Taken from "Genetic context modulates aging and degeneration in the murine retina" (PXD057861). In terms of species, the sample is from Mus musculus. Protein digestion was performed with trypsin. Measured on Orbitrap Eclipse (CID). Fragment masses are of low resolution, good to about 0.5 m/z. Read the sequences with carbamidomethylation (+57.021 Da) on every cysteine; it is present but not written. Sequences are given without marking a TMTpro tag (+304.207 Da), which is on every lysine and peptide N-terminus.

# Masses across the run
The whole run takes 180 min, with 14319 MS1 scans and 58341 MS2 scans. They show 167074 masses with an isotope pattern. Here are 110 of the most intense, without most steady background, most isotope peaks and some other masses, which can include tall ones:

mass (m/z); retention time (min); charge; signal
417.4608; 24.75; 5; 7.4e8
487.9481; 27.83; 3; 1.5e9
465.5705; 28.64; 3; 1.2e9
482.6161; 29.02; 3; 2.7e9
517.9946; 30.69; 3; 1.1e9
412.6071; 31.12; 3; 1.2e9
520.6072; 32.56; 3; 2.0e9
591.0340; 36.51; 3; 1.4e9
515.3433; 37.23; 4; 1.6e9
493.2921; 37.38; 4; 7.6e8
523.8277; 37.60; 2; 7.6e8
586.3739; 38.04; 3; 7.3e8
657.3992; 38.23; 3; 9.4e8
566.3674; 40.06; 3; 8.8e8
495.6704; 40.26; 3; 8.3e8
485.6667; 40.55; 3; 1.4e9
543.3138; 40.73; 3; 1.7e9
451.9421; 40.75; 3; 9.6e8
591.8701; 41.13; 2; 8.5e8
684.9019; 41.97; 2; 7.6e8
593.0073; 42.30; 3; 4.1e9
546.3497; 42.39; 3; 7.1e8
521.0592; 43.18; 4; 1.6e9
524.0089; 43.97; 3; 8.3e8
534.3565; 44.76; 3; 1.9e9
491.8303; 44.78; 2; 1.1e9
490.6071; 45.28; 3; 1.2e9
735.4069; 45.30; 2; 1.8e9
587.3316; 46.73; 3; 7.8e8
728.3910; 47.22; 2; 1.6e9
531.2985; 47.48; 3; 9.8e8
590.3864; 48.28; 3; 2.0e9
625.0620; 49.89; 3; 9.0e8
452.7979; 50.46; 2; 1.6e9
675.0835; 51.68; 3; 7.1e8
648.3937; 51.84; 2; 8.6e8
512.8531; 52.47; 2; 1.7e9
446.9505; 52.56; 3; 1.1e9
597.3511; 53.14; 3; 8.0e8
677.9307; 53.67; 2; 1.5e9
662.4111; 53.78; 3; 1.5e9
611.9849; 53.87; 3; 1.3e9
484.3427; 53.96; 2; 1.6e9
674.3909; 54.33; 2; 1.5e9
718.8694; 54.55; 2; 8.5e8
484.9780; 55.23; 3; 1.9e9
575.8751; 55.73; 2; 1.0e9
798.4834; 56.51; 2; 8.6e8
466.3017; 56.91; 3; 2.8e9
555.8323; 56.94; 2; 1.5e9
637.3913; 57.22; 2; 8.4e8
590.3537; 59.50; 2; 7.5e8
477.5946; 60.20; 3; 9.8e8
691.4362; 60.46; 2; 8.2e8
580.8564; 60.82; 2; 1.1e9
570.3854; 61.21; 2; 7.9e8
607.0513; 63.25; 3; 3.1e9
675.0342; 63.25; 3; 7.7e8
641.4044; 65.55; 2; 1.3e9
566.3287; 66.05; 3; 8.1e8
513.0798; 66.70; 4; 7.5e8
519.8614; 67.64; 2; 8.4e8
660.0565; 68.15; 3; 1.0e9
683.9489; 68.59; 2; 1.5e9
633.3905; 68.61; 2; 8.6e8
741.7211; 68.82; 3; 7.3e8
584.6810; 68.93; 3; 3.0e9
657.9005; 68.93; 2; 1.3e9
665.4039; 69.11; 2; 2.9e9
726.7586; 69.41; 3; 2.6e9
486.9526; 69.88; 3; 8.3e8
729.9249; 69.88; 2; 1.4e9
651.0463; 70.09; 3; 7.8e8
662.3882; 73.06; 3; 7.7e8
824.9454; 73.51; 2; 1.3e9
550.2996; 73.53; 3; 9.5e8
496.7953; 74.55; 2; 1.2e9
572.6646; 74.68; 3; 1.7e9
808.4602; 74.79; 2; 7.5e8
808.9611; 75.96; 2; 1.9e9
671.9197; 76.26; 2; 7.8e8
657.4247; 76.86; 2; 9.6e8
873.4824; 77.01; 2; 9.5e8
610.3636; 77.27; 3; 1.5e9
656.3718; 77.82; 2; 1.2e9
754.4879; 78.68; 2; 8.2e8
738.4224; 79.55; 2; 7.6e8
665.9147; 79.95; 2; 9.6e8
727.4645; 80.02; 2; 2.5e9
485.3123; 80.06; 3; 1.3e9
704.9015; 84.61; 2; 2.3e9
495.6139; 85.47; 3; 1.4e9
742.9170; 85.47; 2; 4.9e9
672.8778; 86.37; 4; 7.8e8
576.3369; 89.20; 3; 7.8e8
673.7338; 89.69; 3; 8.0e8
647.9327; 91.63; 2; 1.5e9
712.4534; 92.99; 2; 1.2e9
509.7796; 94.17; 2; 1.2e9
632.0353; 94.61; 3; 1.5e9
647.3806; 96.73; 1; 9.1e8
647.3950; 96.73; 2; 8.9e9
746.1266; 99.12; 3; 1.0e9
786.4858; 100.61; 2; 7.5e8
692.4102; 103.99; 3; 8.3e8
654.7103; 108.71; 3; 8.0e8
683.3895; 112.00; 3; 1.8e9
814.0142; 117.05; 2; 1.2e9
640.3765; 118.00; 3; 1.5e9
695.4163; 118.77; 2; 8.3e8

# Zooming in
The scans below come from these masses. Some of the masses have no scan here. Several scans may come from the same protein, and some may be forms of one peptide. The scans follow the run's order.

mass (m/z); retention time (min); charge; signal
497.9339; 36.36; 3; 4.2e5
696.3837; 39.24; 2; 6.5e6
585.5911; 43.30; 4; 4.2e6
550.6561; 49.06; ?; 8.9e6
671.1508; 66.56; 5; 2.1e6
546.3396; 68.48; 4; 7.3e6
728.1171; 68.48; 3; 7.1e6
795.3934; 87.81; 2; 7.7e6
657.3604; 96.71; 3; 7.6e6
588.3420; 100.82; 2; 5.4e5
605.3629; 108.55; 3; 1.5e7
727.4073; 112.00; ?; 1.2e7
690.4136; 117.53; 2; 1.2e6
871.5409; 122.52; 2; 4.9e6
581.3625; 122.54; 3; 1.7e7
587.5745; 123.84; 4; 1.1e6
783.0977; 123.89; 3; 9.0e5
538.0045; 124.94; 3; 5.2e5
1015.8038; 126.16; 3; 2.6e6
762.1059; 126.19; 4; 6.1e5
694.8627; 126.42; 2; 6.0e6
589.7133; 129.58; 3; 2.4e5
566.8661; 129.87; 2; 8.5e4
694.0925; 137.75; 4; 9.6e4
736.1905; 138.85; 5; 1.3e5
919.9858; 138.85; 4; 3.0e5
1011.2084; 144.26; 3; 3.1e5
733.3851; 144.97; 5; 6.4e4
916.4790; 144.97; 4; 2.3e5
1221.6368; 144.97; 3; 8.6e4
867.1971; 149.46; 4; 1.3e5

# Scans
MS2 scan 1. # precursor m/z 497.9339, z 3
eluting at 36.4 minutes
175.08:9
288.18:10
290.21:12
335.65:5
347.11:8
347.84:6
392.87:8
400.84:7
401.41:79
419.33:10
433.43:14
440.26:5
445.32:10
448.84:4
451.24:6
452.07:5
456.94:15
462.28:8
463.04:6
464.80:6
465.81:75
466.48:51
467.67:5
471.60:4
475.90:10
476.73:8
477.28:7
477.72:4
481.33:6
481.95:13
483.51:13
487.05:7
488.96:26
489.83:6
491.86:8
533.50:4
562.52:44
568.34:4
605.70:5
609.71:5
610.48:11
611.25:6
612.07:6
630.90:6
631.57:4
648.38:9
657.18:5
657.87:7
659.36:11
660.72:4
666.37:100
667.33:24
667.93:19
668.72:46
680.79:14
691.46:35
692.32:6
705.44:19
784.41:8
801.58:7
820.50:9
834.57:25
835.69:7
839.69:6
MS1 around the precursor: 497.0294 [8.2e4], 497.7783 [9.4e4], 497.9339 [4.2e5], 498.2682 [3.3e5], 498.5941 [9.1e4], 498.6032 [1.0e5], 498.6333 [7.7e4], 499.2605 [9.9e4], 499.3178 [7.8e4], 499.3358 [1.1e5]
Rank 1: GAEEPERPFR
Assignment confidence: 0.98
Protein: Protein TASOR (Tasor, Q69ZR9)
Peak identities:
ion	m/z
y1	175.08
y6^2+	401.41
y3	419.33
b2	433.43
y7-H2O^2+	456.94
y7^2+	465.81
b3	562.52
b9^2+	659.36
b4	691.46
b4 isotope	692.32
y6	801.58

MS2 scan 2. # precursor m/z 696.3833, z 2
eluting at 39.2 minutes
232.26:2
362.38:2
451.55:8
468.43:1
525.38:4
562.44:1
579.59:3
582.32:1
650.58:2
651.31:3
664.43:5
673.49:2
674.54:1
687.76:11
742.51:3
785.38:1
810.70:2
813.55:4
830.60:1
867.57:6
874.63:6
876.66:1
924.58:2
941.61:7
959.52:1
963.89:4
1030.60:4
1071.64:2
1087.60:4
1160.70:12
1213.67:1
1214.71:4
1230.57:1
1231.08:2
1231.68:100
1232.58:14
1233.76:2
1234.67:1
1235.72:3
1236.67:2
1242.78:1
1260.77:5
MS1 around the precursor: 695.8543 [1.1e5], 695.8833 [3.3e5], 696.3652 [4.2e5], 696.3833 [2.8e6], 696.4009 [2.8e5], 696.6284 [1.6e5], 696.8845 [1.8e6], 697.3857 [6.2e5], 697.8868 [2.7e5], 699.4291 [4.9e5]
Rank 1: GYGCAQK
Assignment confidence: 0.99
Protein: Trypsin (P00761, Sus scrofa), a common contaminant
Peak identities:
ion	m/z
b1	362.38
y1	451.55
b2	525.38
y2	579.59
y3	650.58
precursor-H2O^2+	687.76
b4	742.51
b5	813.55
y5	867.57
b6-NH3	924.58
b6	941.61
y6	1030.60

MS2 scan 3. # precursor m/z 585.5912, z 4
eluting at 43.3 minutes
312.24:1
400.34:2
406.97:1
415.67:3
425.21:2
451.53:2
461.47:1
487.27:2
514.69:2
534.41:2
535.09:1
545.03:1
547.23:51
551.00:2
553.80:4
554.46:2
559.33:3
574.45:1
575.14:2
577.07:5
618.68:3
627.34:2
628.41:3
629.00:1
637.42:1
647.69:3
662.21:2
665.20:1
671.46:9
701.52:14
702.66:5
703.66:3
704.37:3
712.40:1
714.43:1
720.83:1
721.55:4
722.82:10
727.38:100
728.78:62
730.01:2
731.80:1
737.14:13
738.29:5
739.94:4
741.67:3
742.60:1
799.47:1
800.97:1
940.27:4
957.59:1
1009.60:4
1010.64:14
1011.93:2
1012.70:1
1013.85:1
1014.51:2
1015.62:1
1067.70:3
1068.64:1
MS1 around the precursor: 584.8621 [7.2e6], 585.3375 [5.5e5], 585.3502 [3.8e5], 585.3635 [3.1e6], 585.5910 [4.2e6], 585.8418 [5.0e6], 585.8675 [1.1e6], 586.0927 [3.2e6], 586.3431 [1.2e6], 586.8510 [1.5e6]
Rank 1: RPPGQKPGPDLTSAPGR
Assignment confidence: 0.95
Protein: Rabphilin-3A (Rph3a, P47708)
Peak identities:
ion	m/z
y5	487.27
y11^2+	534.41
b10^3+	547.23
b14^3+	671.46
y7	701.52
y7 isotope	702.66
b16^3+	722.82
y16^2+	940.27
y11	1067.70
y11 isotope	1068.64

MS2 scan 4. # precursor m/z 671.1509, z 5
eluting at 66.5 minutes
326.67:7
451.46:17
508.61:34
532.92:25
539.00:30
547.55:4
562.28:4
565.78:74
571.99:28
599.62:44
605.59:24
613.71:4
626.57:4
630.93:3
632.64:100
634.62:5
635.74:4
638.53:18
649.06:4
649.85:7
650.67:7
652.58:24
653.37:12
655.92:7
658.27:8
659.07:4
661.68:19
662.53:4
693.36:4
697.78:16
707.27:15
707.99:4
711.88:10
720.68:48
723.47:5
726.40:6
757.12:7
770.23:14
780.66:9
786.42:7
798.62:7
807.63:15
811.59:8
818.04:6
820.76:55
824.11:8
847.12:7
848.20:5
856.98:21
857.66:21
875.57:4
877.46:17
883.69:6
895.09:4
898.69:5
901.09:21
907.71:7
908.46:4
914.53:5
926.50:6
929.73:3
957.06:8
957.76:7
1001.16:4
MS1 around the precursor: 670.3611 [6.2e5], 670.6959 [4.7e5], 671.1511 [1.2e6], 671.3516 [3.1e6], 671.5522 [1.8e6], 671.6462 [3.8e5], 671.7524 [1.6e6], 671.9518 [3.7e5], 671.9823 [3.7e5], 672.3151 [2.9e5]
Rank 1: TNHIGHTGYLNTVTVSPDGSLCASGGK
Assignment confidence: 0.99
Protein: Small ribosomal subunit protein RACK1 (Rack1, P68040)
Peak identities:
ion	m/z
y1	451.46
y2	508.61
y3-H2O	547.55
y3	565.78
b13^3+	571.99
b14^3+	605.59
y4	652.58
y12^2+	720.68
y5	723.47
y13^2+	770.23
b12^2+	807.63
y14^2+	820.76
b21^3+	824.11
b13^2+	856.98
b22^3+	877.46
y6	883.69
b23^3+	901.09
b14^2+	907.71
b15^2+	957.06

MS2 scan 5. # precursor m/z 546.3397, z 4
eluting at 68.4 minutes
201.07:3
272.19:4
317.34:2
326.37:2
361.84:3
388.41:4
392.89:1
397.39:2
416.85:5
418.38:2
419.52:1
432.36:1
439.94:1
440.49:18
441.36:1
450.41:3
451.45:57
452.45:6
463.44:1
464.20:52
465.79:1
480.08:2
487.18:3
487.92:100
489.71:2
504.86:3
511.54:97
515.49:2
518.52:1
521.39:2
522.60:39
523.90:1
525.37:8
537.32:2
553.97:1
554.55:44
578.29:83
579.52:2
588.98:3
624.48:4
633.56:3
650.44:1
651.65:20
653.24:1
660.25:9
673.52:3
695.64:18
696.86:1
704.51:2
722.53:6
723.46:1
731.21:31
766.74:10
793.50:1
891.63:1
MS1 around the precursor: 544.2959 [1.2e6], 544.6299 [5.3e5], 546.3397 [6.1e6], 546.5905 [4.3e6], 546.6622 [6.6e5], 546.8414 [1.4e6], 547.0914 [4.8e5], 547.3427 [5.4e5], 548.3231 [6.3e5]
Rank 1: KPGSVVAAAAAEAK
Assignment confidence: 0.99
Protein: Methyl-CpG-binding protein 2 (Mecp2, Q9Z2D6)
Peak identities:
ion	m/z
y4^2+	361.84
y1	451.45
y1 isotope	452.45
y2	522.60
b6^2+	588.98
b7^2+	624.48
y3-H2O	633.56
y3	651.65
b8^2+	660.25
b9^2+	695.64
y4	722.53
y4 isotope	723.46
b10^2+	731.21
b11^2+	766.74

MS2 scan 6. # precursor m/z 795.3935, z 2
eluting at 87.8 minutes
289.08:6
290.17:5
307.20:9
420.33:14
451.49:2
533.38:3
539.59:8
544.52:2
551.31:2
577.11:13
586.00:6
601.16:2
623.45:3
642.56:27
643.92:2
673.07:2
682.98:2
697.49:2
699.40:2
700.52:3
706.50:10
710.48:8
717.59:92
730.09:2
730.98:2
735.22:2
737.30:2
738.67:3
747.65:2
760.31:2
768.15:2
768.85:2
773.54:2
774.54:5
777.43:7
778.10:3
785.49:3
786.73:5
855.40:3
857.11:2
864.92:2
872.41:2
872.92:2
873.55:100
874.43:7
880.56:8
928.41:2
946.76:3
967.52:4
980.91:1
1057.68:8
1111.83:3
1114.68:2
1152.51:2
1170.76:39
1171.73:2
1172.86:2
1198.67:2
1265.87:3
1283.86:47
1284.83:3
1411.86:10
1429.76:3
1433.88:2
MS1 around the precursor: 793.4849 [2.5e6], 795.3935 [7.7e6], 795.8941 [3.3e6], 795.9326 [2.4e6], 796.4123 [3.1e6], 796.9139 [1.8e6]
Rank 1: SSGSSYPSLLQC
Assignment confidence: 0.99
Protein: Trypsin (P00761, Sus scrofa), a common contaminant
Peak identities:
ion	m/z
y2	307.20
y3	420.33
a2	451.49
y4	533.38
b4	623.45
y6-NH3	700.52
b5	710.48
y6	717.59
precursor-H2O^2+	786.73
b6-H2O	855.40
b6	873.55
b6 isotope	874.43
y7	880.56
y8	967.52
b8	1057.68
b9	1170.76
b9 isotope	1171.73
y11	1198.67
b10-H2O	1265.87
b10	1283.86
b10 isotope	1284.83
b11	1411.86

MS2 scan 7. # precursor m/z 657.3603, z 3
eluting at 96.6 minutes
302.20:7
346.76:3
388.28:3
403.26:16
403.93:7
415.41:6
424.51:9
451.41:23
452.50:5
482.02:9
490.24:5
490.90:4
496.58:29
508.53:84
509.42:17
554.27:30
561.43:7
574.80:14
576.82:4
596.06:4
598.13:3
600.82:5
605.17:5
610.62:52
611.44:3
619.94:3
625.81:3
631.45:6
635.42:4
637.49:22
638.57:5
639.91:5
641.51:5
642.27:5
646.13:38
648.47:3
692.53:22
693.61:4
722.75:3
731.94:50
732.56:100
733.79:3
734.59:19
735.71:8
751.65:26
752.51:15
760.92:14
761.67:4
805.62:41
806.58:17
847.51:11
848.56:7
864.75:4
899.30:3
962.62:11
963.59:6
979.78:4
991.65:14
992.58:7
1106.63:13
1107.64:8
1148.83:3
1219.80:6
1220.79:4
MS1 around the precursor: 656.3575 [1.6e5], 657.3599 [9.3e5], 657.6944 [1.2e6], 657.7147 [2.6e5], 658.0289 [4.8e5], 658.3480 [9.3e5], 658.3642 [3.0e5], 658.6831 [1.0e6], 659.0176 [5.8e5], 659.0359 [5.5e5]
Rank 1: GQAMLWDLNEGK
Assignment confidence: 0.99
Protein: Small ribosomal subunit protein RACK1 (Rack1, P68040)
Peak identities:
ion	m/z
y1	451.41
y1 isotope	452.50
b6^2+	496.58
y2	508.53
y2 isotope	509.42
b7^2+	554.27
b3	561.43
b8^2+	610.62
y3	637.49
y3 isotope	638.57
y8^2+	639.91
b4	692.53
b4 isotope	693.61
b10^2+	731.94
y4-NH3	734.59
y4-NH3 isotope	735.71
y4 or b11-H2O^2+	751.65
b5	805.62
b5 isotope	806.58
y5-NH3	847.51
y5-NH3 isotope	848.56
y5	864.75
y6-NH3	962.62
y6-NH3 isotope	963.59
y6	979.78
b6	991.65
b6 isotope	992.58
b7	1106.63
b7 isotope	1107.64
b8	1219.80
b8 isotope	1220.79

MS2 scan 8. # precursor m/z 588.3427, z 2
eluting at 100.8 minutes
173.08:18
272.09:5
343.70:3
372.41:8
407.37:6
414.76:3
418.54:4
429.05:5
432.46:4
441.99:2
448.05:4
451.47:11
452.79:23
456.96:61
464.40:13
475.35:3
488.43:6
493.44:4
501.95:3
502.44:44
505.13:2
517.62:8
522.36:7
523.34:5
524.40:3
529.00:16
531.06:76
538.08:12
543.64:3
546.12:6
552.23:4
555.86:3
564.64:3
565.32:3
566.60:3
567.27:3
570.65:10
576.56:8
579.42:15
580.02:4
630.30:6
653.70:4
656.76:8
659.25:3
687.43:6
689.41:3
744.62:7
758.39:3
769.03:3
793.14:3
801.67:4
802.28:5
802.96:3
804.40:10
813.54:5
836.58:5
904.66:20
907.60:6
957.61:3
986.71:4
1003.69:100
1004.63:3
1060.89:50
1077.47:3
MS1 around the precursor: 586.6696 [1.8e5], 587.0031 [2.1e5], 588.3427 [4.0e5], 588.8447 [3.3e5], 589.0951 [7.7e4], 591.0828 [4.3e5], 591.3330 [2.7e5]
Rank 1: LVLNCVGP
Assignment confidence: 0.99
Protein: Saccharopine dehydrogenase-like oxidoreductase (Sccpdh, Q8R127)
Peak identities:
ion	m/z
y2	173.08
b1	418.54
b2	517.62
precursor-H2O^2+	579.42
b4	744.62
y7	758.39
b5	904.66
b6-NH3	986.71
b6	1003.69
b6 isotope	1004.63
b7	1060.89

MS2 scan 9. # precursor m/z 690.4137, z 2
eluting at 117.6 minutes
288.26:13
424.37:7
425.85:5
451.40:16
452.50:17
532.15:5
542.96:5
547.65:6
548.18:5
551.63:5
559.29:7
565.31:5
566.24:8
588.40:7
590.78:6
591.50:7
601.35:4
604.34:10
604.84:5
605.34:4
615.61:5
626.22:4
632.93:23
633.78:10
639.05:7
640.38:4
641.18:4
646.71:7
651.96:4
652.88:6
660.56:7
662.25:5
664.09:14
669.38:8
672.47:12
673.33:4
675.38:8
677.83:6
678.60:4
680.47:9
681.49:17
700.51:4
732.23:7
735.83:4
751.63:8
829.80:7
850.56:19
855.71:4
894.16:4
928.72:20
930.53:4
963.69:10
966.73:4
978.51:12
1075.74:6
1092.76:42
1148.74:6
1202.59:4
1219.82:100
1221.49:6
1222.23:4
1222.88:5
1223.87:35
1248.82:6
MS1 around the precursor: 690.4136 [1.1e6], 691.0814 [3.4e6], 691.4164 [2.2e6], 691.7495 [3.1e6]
Rank 1: FVEAVLELR
Assignment confidence: 0.99
Protein: Core histone macro-H2A.1 (Macroh2a1, Q9QZQ8)
Peak identities:
ion	m/z
y2	288.26
a1	424.37
b1	452.50
b3	680.47
precursor-H2O^2+	681.49
y6	700.51
b4	751.63
b5	850.56
y8	928.72
b6	963.69
b7	1092.76

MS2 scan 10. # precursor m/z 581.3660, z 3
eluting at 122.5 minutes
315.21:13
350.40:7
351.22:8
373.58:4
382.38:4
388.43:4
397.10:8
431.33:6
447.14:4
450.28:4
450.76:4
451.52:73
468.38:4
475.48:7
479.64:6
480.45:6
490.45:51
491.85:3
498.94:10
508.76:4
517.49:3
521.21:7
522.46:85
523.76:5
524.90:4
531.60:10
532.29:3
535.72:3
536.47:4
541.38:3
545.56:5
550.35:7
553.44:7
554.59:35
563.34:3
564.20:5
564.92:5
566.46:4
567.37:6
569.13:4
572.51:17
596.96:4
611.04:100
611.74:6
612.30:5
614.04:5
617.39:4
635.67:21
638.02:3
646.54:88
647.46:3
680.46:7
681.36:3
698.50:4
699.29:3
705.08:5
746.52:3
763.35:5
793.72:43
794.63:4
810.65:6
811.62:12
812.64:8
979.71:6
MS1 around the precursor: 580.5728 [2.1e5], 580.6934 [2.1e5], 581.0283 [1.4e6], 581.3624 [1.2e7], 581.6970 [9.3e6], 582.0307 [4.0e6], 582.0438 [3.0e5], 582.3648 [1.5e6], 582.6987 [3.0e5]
Rank 1: YVILWQLAK
Assignment confidence: 0.99
Protein: Cohesin subunit SA-2 (Stag2, O35638)
Peak identities:
ion	m/z
y1	451.52
b1	468.38
b5^2+	490.45
y2	522.46
b6^2+	554.59
b2	567.37
b7^2+	611.04
y3	635.67
b8^2+	646.54
b3	680.46
b3 isotope	681.36
b4	793.72
b4 isotope	794.63
b5	979.71

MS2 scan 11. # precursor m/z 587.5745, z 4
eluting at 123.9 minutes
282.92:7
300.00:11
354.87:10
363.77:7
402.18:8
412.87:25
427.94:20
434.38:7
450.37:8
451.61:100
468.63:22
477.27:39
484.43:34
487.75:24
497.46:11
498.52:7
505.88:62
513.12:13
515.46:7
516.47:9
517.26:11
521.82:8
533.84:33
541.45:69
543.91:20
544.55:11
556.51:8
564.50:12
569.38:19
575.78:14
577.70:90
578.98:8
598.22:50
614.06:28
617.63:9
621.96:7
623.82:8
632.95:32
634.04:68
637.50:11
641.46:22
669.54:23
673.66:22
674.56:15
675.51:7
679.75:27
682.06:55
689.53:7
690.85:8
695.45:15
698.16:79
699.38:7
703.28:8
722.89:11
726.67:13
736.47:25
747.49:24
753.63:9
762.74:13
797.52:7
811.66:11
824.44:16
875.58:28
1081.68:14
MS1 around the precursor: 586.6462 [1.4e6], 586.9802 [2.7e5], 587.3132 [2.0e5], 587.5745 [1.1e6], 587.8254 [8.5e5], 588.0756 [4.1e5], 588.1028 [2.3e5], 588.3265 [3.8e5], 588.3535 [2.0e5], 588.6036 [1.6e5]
Rank 1: EFNEEGALSVLQQFK
Assignment confidence: 0.99
Protein: Heterogeneous nuclear ribonucleoprotein Q (Hnrnpr, Q8VHM5)
Peak identities:
ion	m/z
y3^2+	363.77
y4^2+	427.94
y1	451.61
y5^2+	484.43
b6^2+	505.88
y6^2+	533.84
b7^2+	541.45
y7^2+	577.70
y2 or b8^2+	598.22
y8^2+	634.04
b9^2+	641.46
y9^2+	669.54
b10-H2O^2+	682.06
b10^2+	690.85
b3	695.45
y10^2+	698.16
y3	726.67
b11^2+	747.49
y11^2+	762.74
b12^2+	811.66
b4	824.44
b7	1081.68

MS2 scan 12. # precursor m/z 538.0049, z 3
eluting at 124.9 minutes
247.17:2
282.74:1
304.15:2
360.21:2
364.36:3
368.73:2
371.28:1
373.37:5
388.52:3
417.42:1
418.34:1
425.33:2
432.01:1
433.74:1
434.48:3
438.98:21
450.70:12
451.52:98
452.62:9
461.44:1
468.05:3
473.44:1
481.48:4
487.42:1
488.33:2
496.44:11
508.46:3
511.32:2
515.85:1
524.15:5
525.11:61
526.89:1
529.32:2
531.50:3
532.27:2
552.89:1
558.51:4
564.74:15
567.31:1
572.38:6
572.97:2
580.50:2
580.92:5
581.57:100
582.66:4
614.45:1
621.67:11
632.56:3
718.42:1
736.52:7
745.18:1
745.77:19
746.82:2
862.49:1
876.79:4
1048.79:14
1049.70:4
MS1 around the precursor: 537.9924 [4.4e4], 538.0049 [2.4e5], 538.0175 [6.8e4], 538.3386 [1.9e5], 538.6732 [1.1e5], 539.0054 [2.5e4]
Rank 1: LLTLMDGLK
Assignment confidence: 0.99
Protein: Transitional endoplasmic reticulum ATPase (Vcp, Q01853)
Peak identities:
ion	m/z
b4^2+	373.37
b5^2+	438.98
y1	451.52
y1 isotope	452.62
b6^2+	496.44
b7^2+	525.11
b2	531.50
y2	564.74
b8^2+	581.57
y3	621.67
b3	632.56
y4	736.52
b4	745.77
b4 isotope	746.82
b5	876.79
b7	1048.79
b7 isotope	1049.70

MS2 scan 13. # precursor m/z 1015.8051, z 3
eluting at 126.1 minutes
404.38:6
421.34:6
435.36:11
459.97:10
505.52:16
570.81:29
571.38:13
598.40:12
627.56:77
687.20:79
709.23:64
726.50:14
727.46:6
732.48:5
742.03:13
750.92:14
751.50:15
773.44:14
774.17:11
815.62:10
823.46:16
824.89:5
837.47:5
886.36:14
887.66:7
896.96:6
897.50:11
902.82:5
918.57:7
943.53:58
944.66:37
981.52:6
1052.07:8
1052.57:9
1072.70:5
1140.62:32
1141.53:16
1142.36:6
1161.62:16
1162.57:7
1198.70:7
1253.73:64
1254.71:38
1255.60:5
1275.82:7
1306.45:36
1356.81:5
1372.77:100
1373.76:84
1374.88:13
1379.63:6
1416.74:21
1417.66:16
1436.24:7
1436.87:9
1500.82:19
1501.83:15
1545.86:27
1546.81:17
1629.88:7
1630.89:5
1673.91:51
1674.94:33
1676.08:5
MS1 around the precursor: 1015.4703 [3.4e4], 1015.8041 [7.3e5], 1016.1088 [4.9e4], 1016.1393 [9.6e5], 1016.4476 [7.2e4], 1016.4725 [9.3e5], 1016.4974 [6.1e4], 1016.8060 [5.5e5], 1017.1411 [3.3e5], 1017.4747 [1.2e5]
Rank 1: VDSGCWMLYEQPNFAGCQYFLR
Assignment confidence: 0.99
Protein: Gamma-crystallin F (Crygf, Q9CXV3) (or a close relative)
Peak identities:
ion	m/z
b1	404.38
y3	435.36
b6^2+	505.52
y4	598.40
b8^2+	627.56
y11^2+	687.20
y5	726.50
y5 isotope	727.46
y12^2+	750.92
b10^2+	773.44
y13^2+	815.62
b5	823.46
b11^2+	837.47
b12^2+ or y6	886.36
y14^2+	896.96
y7	943.53
y7 isotope	944.66
a6	981.52
b15^2+	1052.07
b7	1140.62
b7 isotope	1141.53
y9	1161.62
y9 isotope	1162.57
b8	1253.73
b8 isotope	1254.71
y10	1275.82
b19^2+	1306.45
y11	1372.77
y11 isotope	1373.76
b20^2+	1379.63
b9	1416.74
b9 isotope	1417.66
b21^2+	1436.24
y12	1500.82
y12 isotope	1501.83
b10	1545.86
b10 isotope	1546.81
y13	1629.88
y13 isotope	1630.89
b11	1673.91
b11 isotope	1674.94

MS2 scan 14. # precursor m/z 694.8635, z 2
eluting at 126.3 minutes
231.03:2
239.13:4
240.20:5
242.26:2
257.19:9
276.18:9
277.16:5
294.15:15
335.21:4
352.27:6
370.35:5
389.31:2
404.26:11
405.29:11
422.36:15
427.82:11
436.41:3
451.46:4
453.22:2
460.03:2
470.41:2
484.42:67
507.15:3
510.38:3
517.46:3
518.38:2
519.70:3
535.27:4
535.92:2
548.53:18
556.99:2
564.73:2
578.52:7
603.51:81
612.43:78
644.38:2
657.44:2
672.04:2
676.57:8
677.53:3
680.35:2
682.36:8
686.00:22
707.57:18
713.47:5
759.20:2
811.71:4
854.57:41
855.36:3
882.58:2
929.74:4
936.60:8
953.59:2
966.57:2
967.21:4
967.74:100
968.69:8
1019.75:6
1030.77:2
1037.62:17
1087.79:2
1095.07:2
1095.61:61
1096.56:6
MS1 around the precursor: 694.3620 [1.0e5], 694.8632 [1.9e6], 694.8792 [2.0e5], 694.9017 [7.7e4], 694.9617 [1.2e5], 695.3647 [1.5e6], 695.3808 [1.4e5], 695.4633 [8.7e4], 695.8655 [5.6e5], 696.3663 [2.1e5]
Rank 1: MAAEFIQQF
Assignment confidence: 0.99
Protein: Vesicle-fusing ATPase (Nsf, P46460)
Peak identities:
ion	m/z
y2-H2O	276.18
y2	294.15
y3-H2O	404.26
y3-NH3	405.29
y3	422.36
b1	436.41
y4-H2O	517.46
y4	535.27
b3	578.52
y5	682.36
precursor-H2O^2+	686.00
b4	707.57
y6	811.71
b5	854.57
y8-NH3	936.60
y8	953.59
b6	967.74
b6 isotope	968.69
b7	1095.61
b7 isotope	1096.56

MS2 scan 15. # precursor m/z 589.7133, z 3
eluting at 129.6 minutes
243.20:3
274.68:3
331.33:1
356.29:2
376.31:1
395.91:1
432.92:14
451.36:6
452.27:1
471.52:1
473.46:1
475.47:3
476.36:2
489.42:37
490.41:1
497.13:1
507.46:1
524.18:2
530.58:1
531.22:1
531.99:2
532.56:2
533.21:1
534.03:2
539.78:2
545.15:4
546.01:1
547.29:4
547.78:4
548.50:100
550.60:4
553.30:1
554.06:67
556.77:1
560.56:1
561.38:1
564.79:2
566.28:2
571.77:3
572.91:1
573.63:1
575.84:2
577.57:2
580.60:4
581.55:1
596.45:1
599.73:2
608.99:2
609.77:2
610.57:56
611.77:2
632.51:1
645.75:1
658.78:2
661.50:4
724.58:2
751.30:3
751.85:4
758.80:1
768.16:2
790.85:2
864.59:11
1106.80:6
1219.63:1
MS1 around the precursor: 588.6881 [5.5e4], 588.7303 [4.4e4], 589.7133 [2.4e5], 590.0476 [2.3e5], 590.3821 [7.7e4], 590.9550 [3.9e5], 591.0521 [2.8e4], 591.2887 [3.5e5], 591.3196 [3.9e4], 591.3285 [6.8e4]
Rank 1: AVLYLLEIPK
Assignment confidence: 0.99
Protein: Tight junction protein 2 (Tjp2, Q9Z0U1)
Peak identities:
ion	m/z
b5^2+	432.92
y1	451.36
y1 isotope	452.27
b2	475.47
b6^2+	489.42
b7-H2O^2+	545.15
y2	548.50
b7^2+	554.06
b8^2+	610.57
y3	661.50
y4	790.85
b5	864.59
b7	1106.80

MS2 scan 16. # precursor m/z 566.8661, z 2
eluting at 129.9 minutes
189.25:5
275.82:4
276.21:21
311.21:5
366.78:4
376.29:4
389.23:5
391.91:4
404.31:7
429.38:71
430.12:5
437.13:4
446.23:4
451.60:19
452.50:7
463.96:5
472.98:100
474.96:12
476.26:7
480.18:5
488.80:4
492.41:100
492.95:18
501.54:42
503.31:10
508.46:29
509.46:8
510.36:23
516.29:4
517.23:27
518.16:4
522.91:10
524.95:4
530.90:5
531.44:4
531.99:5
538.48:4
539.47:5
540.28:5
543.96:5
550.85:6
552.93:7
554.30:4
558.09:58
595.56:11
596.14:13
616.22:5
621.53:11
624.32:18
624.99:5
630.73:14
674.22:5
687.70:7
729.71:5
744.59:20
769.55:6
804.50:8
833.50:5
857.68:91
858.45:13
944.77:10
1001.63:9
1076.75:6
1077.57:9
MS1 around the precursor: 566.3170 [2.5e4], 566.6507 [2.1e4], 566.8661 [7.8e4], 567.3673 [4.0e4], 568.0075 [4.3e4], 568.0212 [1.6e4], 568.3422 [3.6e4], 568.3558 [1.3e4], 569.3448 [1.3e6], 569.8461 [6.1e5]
Rank 1: VLLGGISGL
Assignment confidence: 0.99
Protein: Mitochondrial dicarboxylate carrier (Slc25a10, Q9QZD8)
Peak identities:
ion	m/z
y2	189.25
y3	276.21
a1	376.29
y4	389.23
b1	404.31
y5	446.23
y6	503.31
b2	517.23
b2 isotope	518.16
precursor-H2O^2+	558.09
b3	630.73
b4	687.70
y8	729.71
b5	744.59
b6	857.68
b7	944.77
b8	1001.63

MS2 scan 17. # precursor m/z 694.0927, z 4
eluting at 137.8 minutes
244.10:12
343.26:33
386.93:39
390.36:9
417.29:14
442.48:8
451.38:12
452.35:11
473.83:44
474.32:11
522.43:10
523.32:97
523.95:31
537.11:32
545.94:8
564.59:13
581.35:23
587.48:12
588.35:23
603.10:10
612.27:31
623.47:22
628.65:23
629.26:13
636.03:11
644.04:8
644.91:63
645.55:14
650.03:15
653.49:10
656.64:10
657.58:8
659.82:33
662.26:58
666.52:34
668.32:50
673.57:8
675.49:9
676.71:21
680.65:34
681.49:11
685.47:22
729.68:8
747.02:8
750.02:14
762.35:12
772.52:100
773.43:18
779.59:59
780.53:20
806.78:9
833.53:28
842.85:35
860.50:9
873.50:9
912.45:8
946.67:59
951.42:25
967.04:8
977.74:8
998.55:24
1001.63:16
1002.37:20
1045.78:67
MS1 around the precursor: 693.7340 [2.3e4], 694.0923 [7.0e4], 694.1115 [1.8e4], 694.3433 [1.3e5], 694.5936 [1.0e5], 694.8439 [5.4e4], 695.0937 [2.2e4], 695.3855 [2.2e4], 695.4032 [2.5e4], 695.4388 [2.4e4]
Rank 1: FIDVPTLCEMLNYTPSPSNDR
Assignment confidence: 0.99
Protein: Mannose-6-phosphate isomerase (Mpi, Q924M7) (or a close relative)
Peak identities:
ion	m/z
y7^2+	386.93
y4-NH3	474.32
b7^2+	545.94
y5	588.35
y6	675.49
b3	680.65
b3 isotope	681.49
b10-H2O^2+	747.02
y13^2+	762.35
y7	772.52
y7 isotope	773.43
b4	779.59
b4 isotope	780.53
y14^2+	842.85
y8	873.50
b13^2+	951.42
b6	977.74
b14^2+	1001.63

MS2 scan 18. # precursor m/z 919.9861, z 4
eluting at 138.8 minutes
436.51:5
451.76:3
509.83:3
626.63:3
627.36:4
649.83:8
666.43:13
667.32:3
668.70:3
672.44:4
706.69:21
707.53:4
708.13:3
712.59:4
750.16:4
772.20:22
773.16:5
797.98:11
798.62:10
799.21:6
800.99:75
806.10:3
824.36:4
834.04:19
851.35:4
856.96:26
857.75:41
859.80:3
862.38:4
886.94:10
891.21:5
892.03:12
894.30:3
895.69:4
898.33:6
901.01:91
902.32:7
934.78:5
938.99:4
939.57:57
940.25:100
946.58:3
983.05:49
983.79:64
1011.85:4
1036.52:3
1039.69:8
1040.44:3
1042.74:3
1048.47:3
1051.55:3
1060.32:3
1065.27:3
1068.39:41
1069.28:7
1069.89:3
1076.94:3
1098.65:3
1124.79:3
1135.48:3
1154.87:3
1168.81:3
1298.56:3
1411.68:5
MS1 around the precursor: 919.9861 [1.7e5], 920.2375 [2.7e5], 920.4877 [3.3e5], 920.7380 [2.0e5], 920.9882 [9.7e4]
Rank 1: MVMPSWFDLMGLSPDAPEDEAGIKK
Assignment confidence: 0.99
Protein: Acyl-protein thioesterase 2 (Lypla2, Q9WTL7)
Peak identities:
ion	m/z
b8^2+ or y13-H2O^3+	649.83
b3	666.43
b3 isotope	667.32
y15-H2O^3+ or b9^2+	706.69
b10^2+	772.20
y9^2+	797.98
b12^2+	856.96
y12^2+	939.57
y13^2+	983.05
b6	1036.52
y14^2+	1039.69
y15^2+	1068.39
y5	1124.79
b8	1298.56
b9	1411.68

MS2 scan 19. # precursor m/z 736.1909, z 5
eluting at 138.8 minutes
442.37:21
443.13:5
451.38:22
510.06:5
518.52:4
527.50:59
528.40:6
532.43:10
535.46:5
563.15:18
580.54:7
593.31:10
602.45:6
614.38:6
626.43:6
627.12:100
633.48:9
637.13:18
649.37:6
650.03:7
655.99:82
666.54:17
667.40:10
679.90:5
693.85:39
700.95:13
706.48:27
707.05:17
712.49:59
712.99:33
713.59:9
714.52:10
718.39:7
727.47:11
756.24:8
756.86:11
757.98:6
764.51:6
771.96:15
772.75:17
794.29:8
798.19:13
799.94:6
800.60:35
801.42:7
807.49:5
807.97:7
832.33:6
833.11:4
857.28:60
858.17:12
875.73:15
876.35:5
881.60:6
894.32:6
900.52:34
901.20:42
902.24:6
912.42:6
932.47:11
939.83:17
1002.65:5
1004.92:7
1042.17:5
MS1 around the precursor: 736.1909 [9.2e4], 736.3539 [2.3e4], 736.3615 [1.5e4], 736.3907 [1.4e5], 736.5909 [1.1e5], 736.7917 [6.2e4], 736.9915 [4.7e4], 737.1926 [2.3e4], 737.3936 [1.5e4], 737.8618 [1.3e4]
Same neutral mass as scan 18, in a different charge state and at about the same time. The peaks in common include that scan's b3, b12^2+ and y9^2+.
Rank 1: MVMPSWFDLMGLSPDAPEDEAGIKK
Assignment confidence: 0.99
Protein: Acyl-protein thioesterase 2 (Lypla2, Q9WTL7)
Peak identities:
ion	m/z
y2^2+	442.37
y1	451.38
y4^2+	527.50
b2	535.46
y5^2+	563.15
y13^3+	655.99
b3	666.54
y15^3+	712.49
y9^2+	798.19
b11^2+	800.60
b12^2+	857.28
b13^2+	900.52
y12^2+ or b14-H2O^2+	939.83

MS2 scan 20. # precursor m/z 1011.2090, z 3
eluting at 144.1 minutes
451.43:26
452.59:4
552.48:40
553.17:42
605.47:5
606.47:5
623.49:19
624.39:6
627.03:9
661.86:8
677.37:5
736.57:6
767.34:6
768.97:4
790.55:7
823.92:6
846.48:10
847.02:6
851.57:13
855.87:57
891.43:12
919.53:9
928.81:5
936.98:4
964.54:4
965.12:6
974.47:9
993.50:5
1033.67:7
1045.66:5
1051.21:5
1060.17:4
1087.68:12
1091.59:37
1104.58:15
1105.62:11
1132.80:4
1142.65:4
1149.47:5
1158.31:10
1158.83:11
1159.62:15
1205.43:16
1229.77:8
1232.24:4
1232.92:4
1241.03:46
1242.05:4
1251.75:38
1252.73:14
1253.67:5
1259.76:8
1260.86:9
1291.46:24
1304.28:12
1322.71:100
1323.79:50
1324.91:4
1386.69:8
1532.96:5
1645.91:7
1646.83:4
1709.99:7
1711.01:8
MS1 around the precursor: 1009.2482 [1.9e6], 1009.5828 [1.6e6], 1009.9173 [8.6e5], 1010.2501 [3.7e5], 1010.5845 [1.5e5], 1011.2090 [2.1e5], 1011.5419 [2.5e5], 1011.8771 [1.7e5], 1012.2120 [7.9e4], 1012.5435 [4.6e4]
Rank 1: ASDVLENAFAPLLDEQYDLATK
Assignment confidence: 0.99
Protein: Golgi phosphoprotein 3 (Golph3, Q9CRA5)
Peak identities:
ion	m/z
y1	451.43
y1 isotope	452.59
y2	552.48
b8^2+	553.17
y3-H2O	605.47
y3	623.49
y3 isotope	624.39
b4	677.37
y4	736.57
b5	790.55
y12-H2O^2+	846.48
y5	851.57
y12^2+	855.87
y13^2+	891.43
b6	919.53
y14^2+	964.54
b7	1033.67
b8-NH3	1087.68
b8	1104.58
b8 isotope	1105.62
y7	1142.65
b19^2+	1205.43
b20^2+	1241.03
b9	1251.75
b9 isotope	1252.73
b21^2+	1291.46
b10	1322.71
b10 isotope	1323.79
y9	1386.69
b12	1532.96
b13	1645.91
b13 isotope	1646.83
y12	1709.99
y12 isotope	1711.01

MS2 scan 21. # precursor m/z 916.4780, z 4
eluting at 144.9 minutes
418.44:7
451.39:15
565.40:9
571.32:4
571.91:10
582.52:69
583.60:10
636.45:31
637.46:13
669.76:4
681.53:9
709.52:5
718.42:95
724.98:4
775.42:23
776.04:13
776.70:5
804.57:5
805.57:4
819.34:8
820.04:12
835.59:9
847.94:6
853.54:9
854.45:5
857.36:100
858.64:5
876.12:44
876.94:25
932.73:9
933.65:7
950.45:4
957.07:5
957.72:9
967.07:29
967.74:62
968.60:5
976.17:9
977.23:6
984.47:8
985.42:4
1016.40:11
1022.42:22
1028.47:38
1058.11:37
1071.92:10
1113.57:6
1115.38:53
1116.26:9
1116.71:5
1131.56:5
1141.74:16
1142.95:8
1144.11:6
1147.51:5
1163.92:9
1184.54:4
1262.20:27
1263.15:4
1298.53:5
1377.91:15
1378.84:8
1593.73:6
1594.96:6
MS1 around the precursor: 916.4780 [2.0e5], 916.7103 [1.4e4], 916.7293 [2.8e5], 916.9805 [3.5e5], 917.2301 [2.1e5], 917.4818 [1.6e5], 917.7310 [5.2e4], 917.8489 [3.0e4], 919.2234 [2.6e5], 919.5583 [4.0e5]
Rank 1: LFAPAQSQDDPYLSIYDPPVPDFTVMK
Assignment confidence: 0.99
Protein: Mannose-6-phosphate isomerase (Mpi, Q924M7)
Peak identities:
ion	m/z
b1	418.44
y1	451.39
b2	565.40
y7^2+	571.32
y2	582.52
y2 isotope	583.60
b3	636.45
b3 isotope	637.46
y3	681.53
y11^2+	775.42
b5	804.57
y12^2+	857.36
b13^2+	876.12
b6	932.73
b6 isotope	933.65
y14^2+	957.07
b15-H2O^2+	967.07
b15^2+	976.17
b17^2+	1115.38
y7	1141.74
b18^2+	1163.92
b10	1377.91
b10 isotope	1378.84

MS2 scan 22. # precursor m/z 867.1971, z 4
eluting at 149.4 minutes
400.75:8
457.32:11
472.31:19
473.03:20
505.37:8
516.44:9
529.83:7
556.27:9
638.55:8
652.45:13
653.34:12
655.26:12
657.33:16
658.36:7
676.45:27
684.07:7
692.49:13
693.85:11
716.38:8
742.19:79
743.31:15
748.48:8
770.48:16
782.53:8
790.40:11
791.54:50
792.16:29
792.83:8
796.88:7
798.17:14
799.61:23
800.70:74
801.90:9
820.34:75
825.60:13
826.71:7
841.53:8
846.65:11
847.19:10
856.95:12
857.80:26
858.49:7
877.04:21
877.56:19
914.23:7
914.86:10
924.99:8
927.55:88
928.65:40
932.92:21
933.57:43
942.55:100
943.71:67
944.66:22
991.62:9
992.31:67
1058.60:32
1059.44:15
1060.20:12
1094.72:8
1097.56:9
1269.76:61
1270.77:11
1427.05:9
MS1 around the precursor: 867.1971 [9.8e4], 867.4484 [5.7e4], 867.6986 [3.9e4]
Rank 1: VTFFQPDDEVVGILPLDSEDPGLCEVIR with an M+2 precursor
Assignment confidence: 0.90
Protein: Quinone oxidoreductase-like protein 1 (Cryzl1, Q921W4)
Peak identities:
ion	m/z
y8^2+	472.31
b2	505.37
y4	516.44
y9^2+	529.83
b3	652.45
y5	676.45
b10^2+	742.19
b11^2+ or y14-H2O^2+	791.54
b4	799.61
y14^2+	800.70
y7	846.65
y15^2+	856.95
b5	927.55
b5 isotope	928.65
y18^2+	991.62
y9	1058.60
y9 isotope	1059.44

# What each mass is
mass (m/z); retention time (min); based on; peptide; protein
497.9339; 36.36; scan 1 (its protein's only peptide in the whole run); GAEEPERPFR; Tasor (rests on one peptide)
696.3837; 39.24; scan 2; GYGCAQK; Trypsin (P00761) of Sus scrofa, a contaminant
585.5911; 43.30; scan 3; RPPGQKPGPDLTSAPGR; Rph3a
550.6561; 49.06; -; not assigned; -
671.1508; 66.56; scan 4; TNHIGHTGYLNTVTVSPDGSLCASGGK; Rack1
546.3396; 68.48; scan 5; KPGSVVAAAAAEAK; Mecp2
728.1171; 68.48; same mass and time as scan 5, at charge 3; KPGSVVAAAAAEAK; Mecp2
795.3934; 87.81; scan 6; SSGSSYPSLLQC; Trypsin (P00761) of Sus scrofa, a contaminant
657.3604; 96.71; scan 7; GQAMLWDLNEGK; Rack1
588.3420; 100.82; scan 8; LVLNCVGP; Sccpdh
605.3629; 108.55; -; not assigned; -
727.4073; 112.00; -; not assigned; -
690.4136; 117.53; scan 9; FVEAVLELR; Macroh2a1
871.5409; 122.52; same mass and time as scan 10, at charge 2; YVILWQLAK; Stag2
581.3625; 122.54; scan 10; YVILWQLAK; Stag2
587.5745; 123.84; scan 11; EFNEEGALSVLQQFK; Hnrnpr
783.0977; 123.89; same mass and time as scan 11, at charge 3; EFNEEGALSVLQQFK; Hnrnpr
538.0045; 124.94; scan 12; LLTLMDGLK; Vcp
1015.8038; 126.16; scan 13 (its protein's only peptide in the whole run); VDSGCWMLYEQPNFAGCQYFLR; Crygf (or a close relative) (rests on one peptide)
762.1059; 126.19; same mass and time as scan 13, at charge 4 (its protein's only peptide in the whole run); VDSGCWMLYEQPNFAGCQYFLR; Crygf (or a close relative) (rests on one peptide)
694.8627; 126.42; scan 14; MAAEFIQQF; Nsf
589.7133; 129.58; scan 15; AVLYLLEIPK; Tjp2
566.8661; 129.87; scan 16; VLLGGISGL; Slc25a10
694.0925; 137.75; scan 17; FIDVPTLCEMLNYTPSPSNDR; Mpi (or a close relative)
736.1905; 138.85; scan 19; MVMPSWFDLMGLSPDAPEDEAGIKK; Lypla2
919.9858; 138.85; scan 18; MVMPSWFDLMGLSPDAPEDEAGIKK; Lypla2
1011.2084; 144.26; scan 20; ASDVLENAFAPLLDEQYDLATK; Golph3
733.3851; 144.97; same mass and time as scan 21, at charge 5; LFAPAQSQDDPYLSIYDPPVPDFTVMK; Mpi
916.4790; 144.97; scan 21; LFAPAQSQDDPYLSIYDPPVPDFTVMK; Mpi
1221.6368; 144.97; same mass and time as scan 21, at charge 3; LFAPAQSQDDPYLSIYDPPVPDFTVMK; Mpi
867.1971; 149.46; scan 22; VTFFQPDDEVVGILPLDSEDPGLCEVIR with an M+2 precursor; Cryzl1

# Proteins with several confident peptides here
- Scans 2 and 6: 2 peptides of Trypsin (P00761, Sus scrofa), a common contaminant. These scans cover residues 134-145 and 202-208 of its 231 residues.
- Scans 4 and 7: 2 peptides of Small ribosomal subunit protein RACK1 (Rack1, P68040). These scans cover residues 186-212 and 214-225 of its 317 residues.
- Scans 17 and 21: 2 peptides of Mannose-6-phosphate isomerase (Mpi, Q924M7). These scans cover residues 302-349 of its 423 residues. 1 of the peptides could also come from a close relative.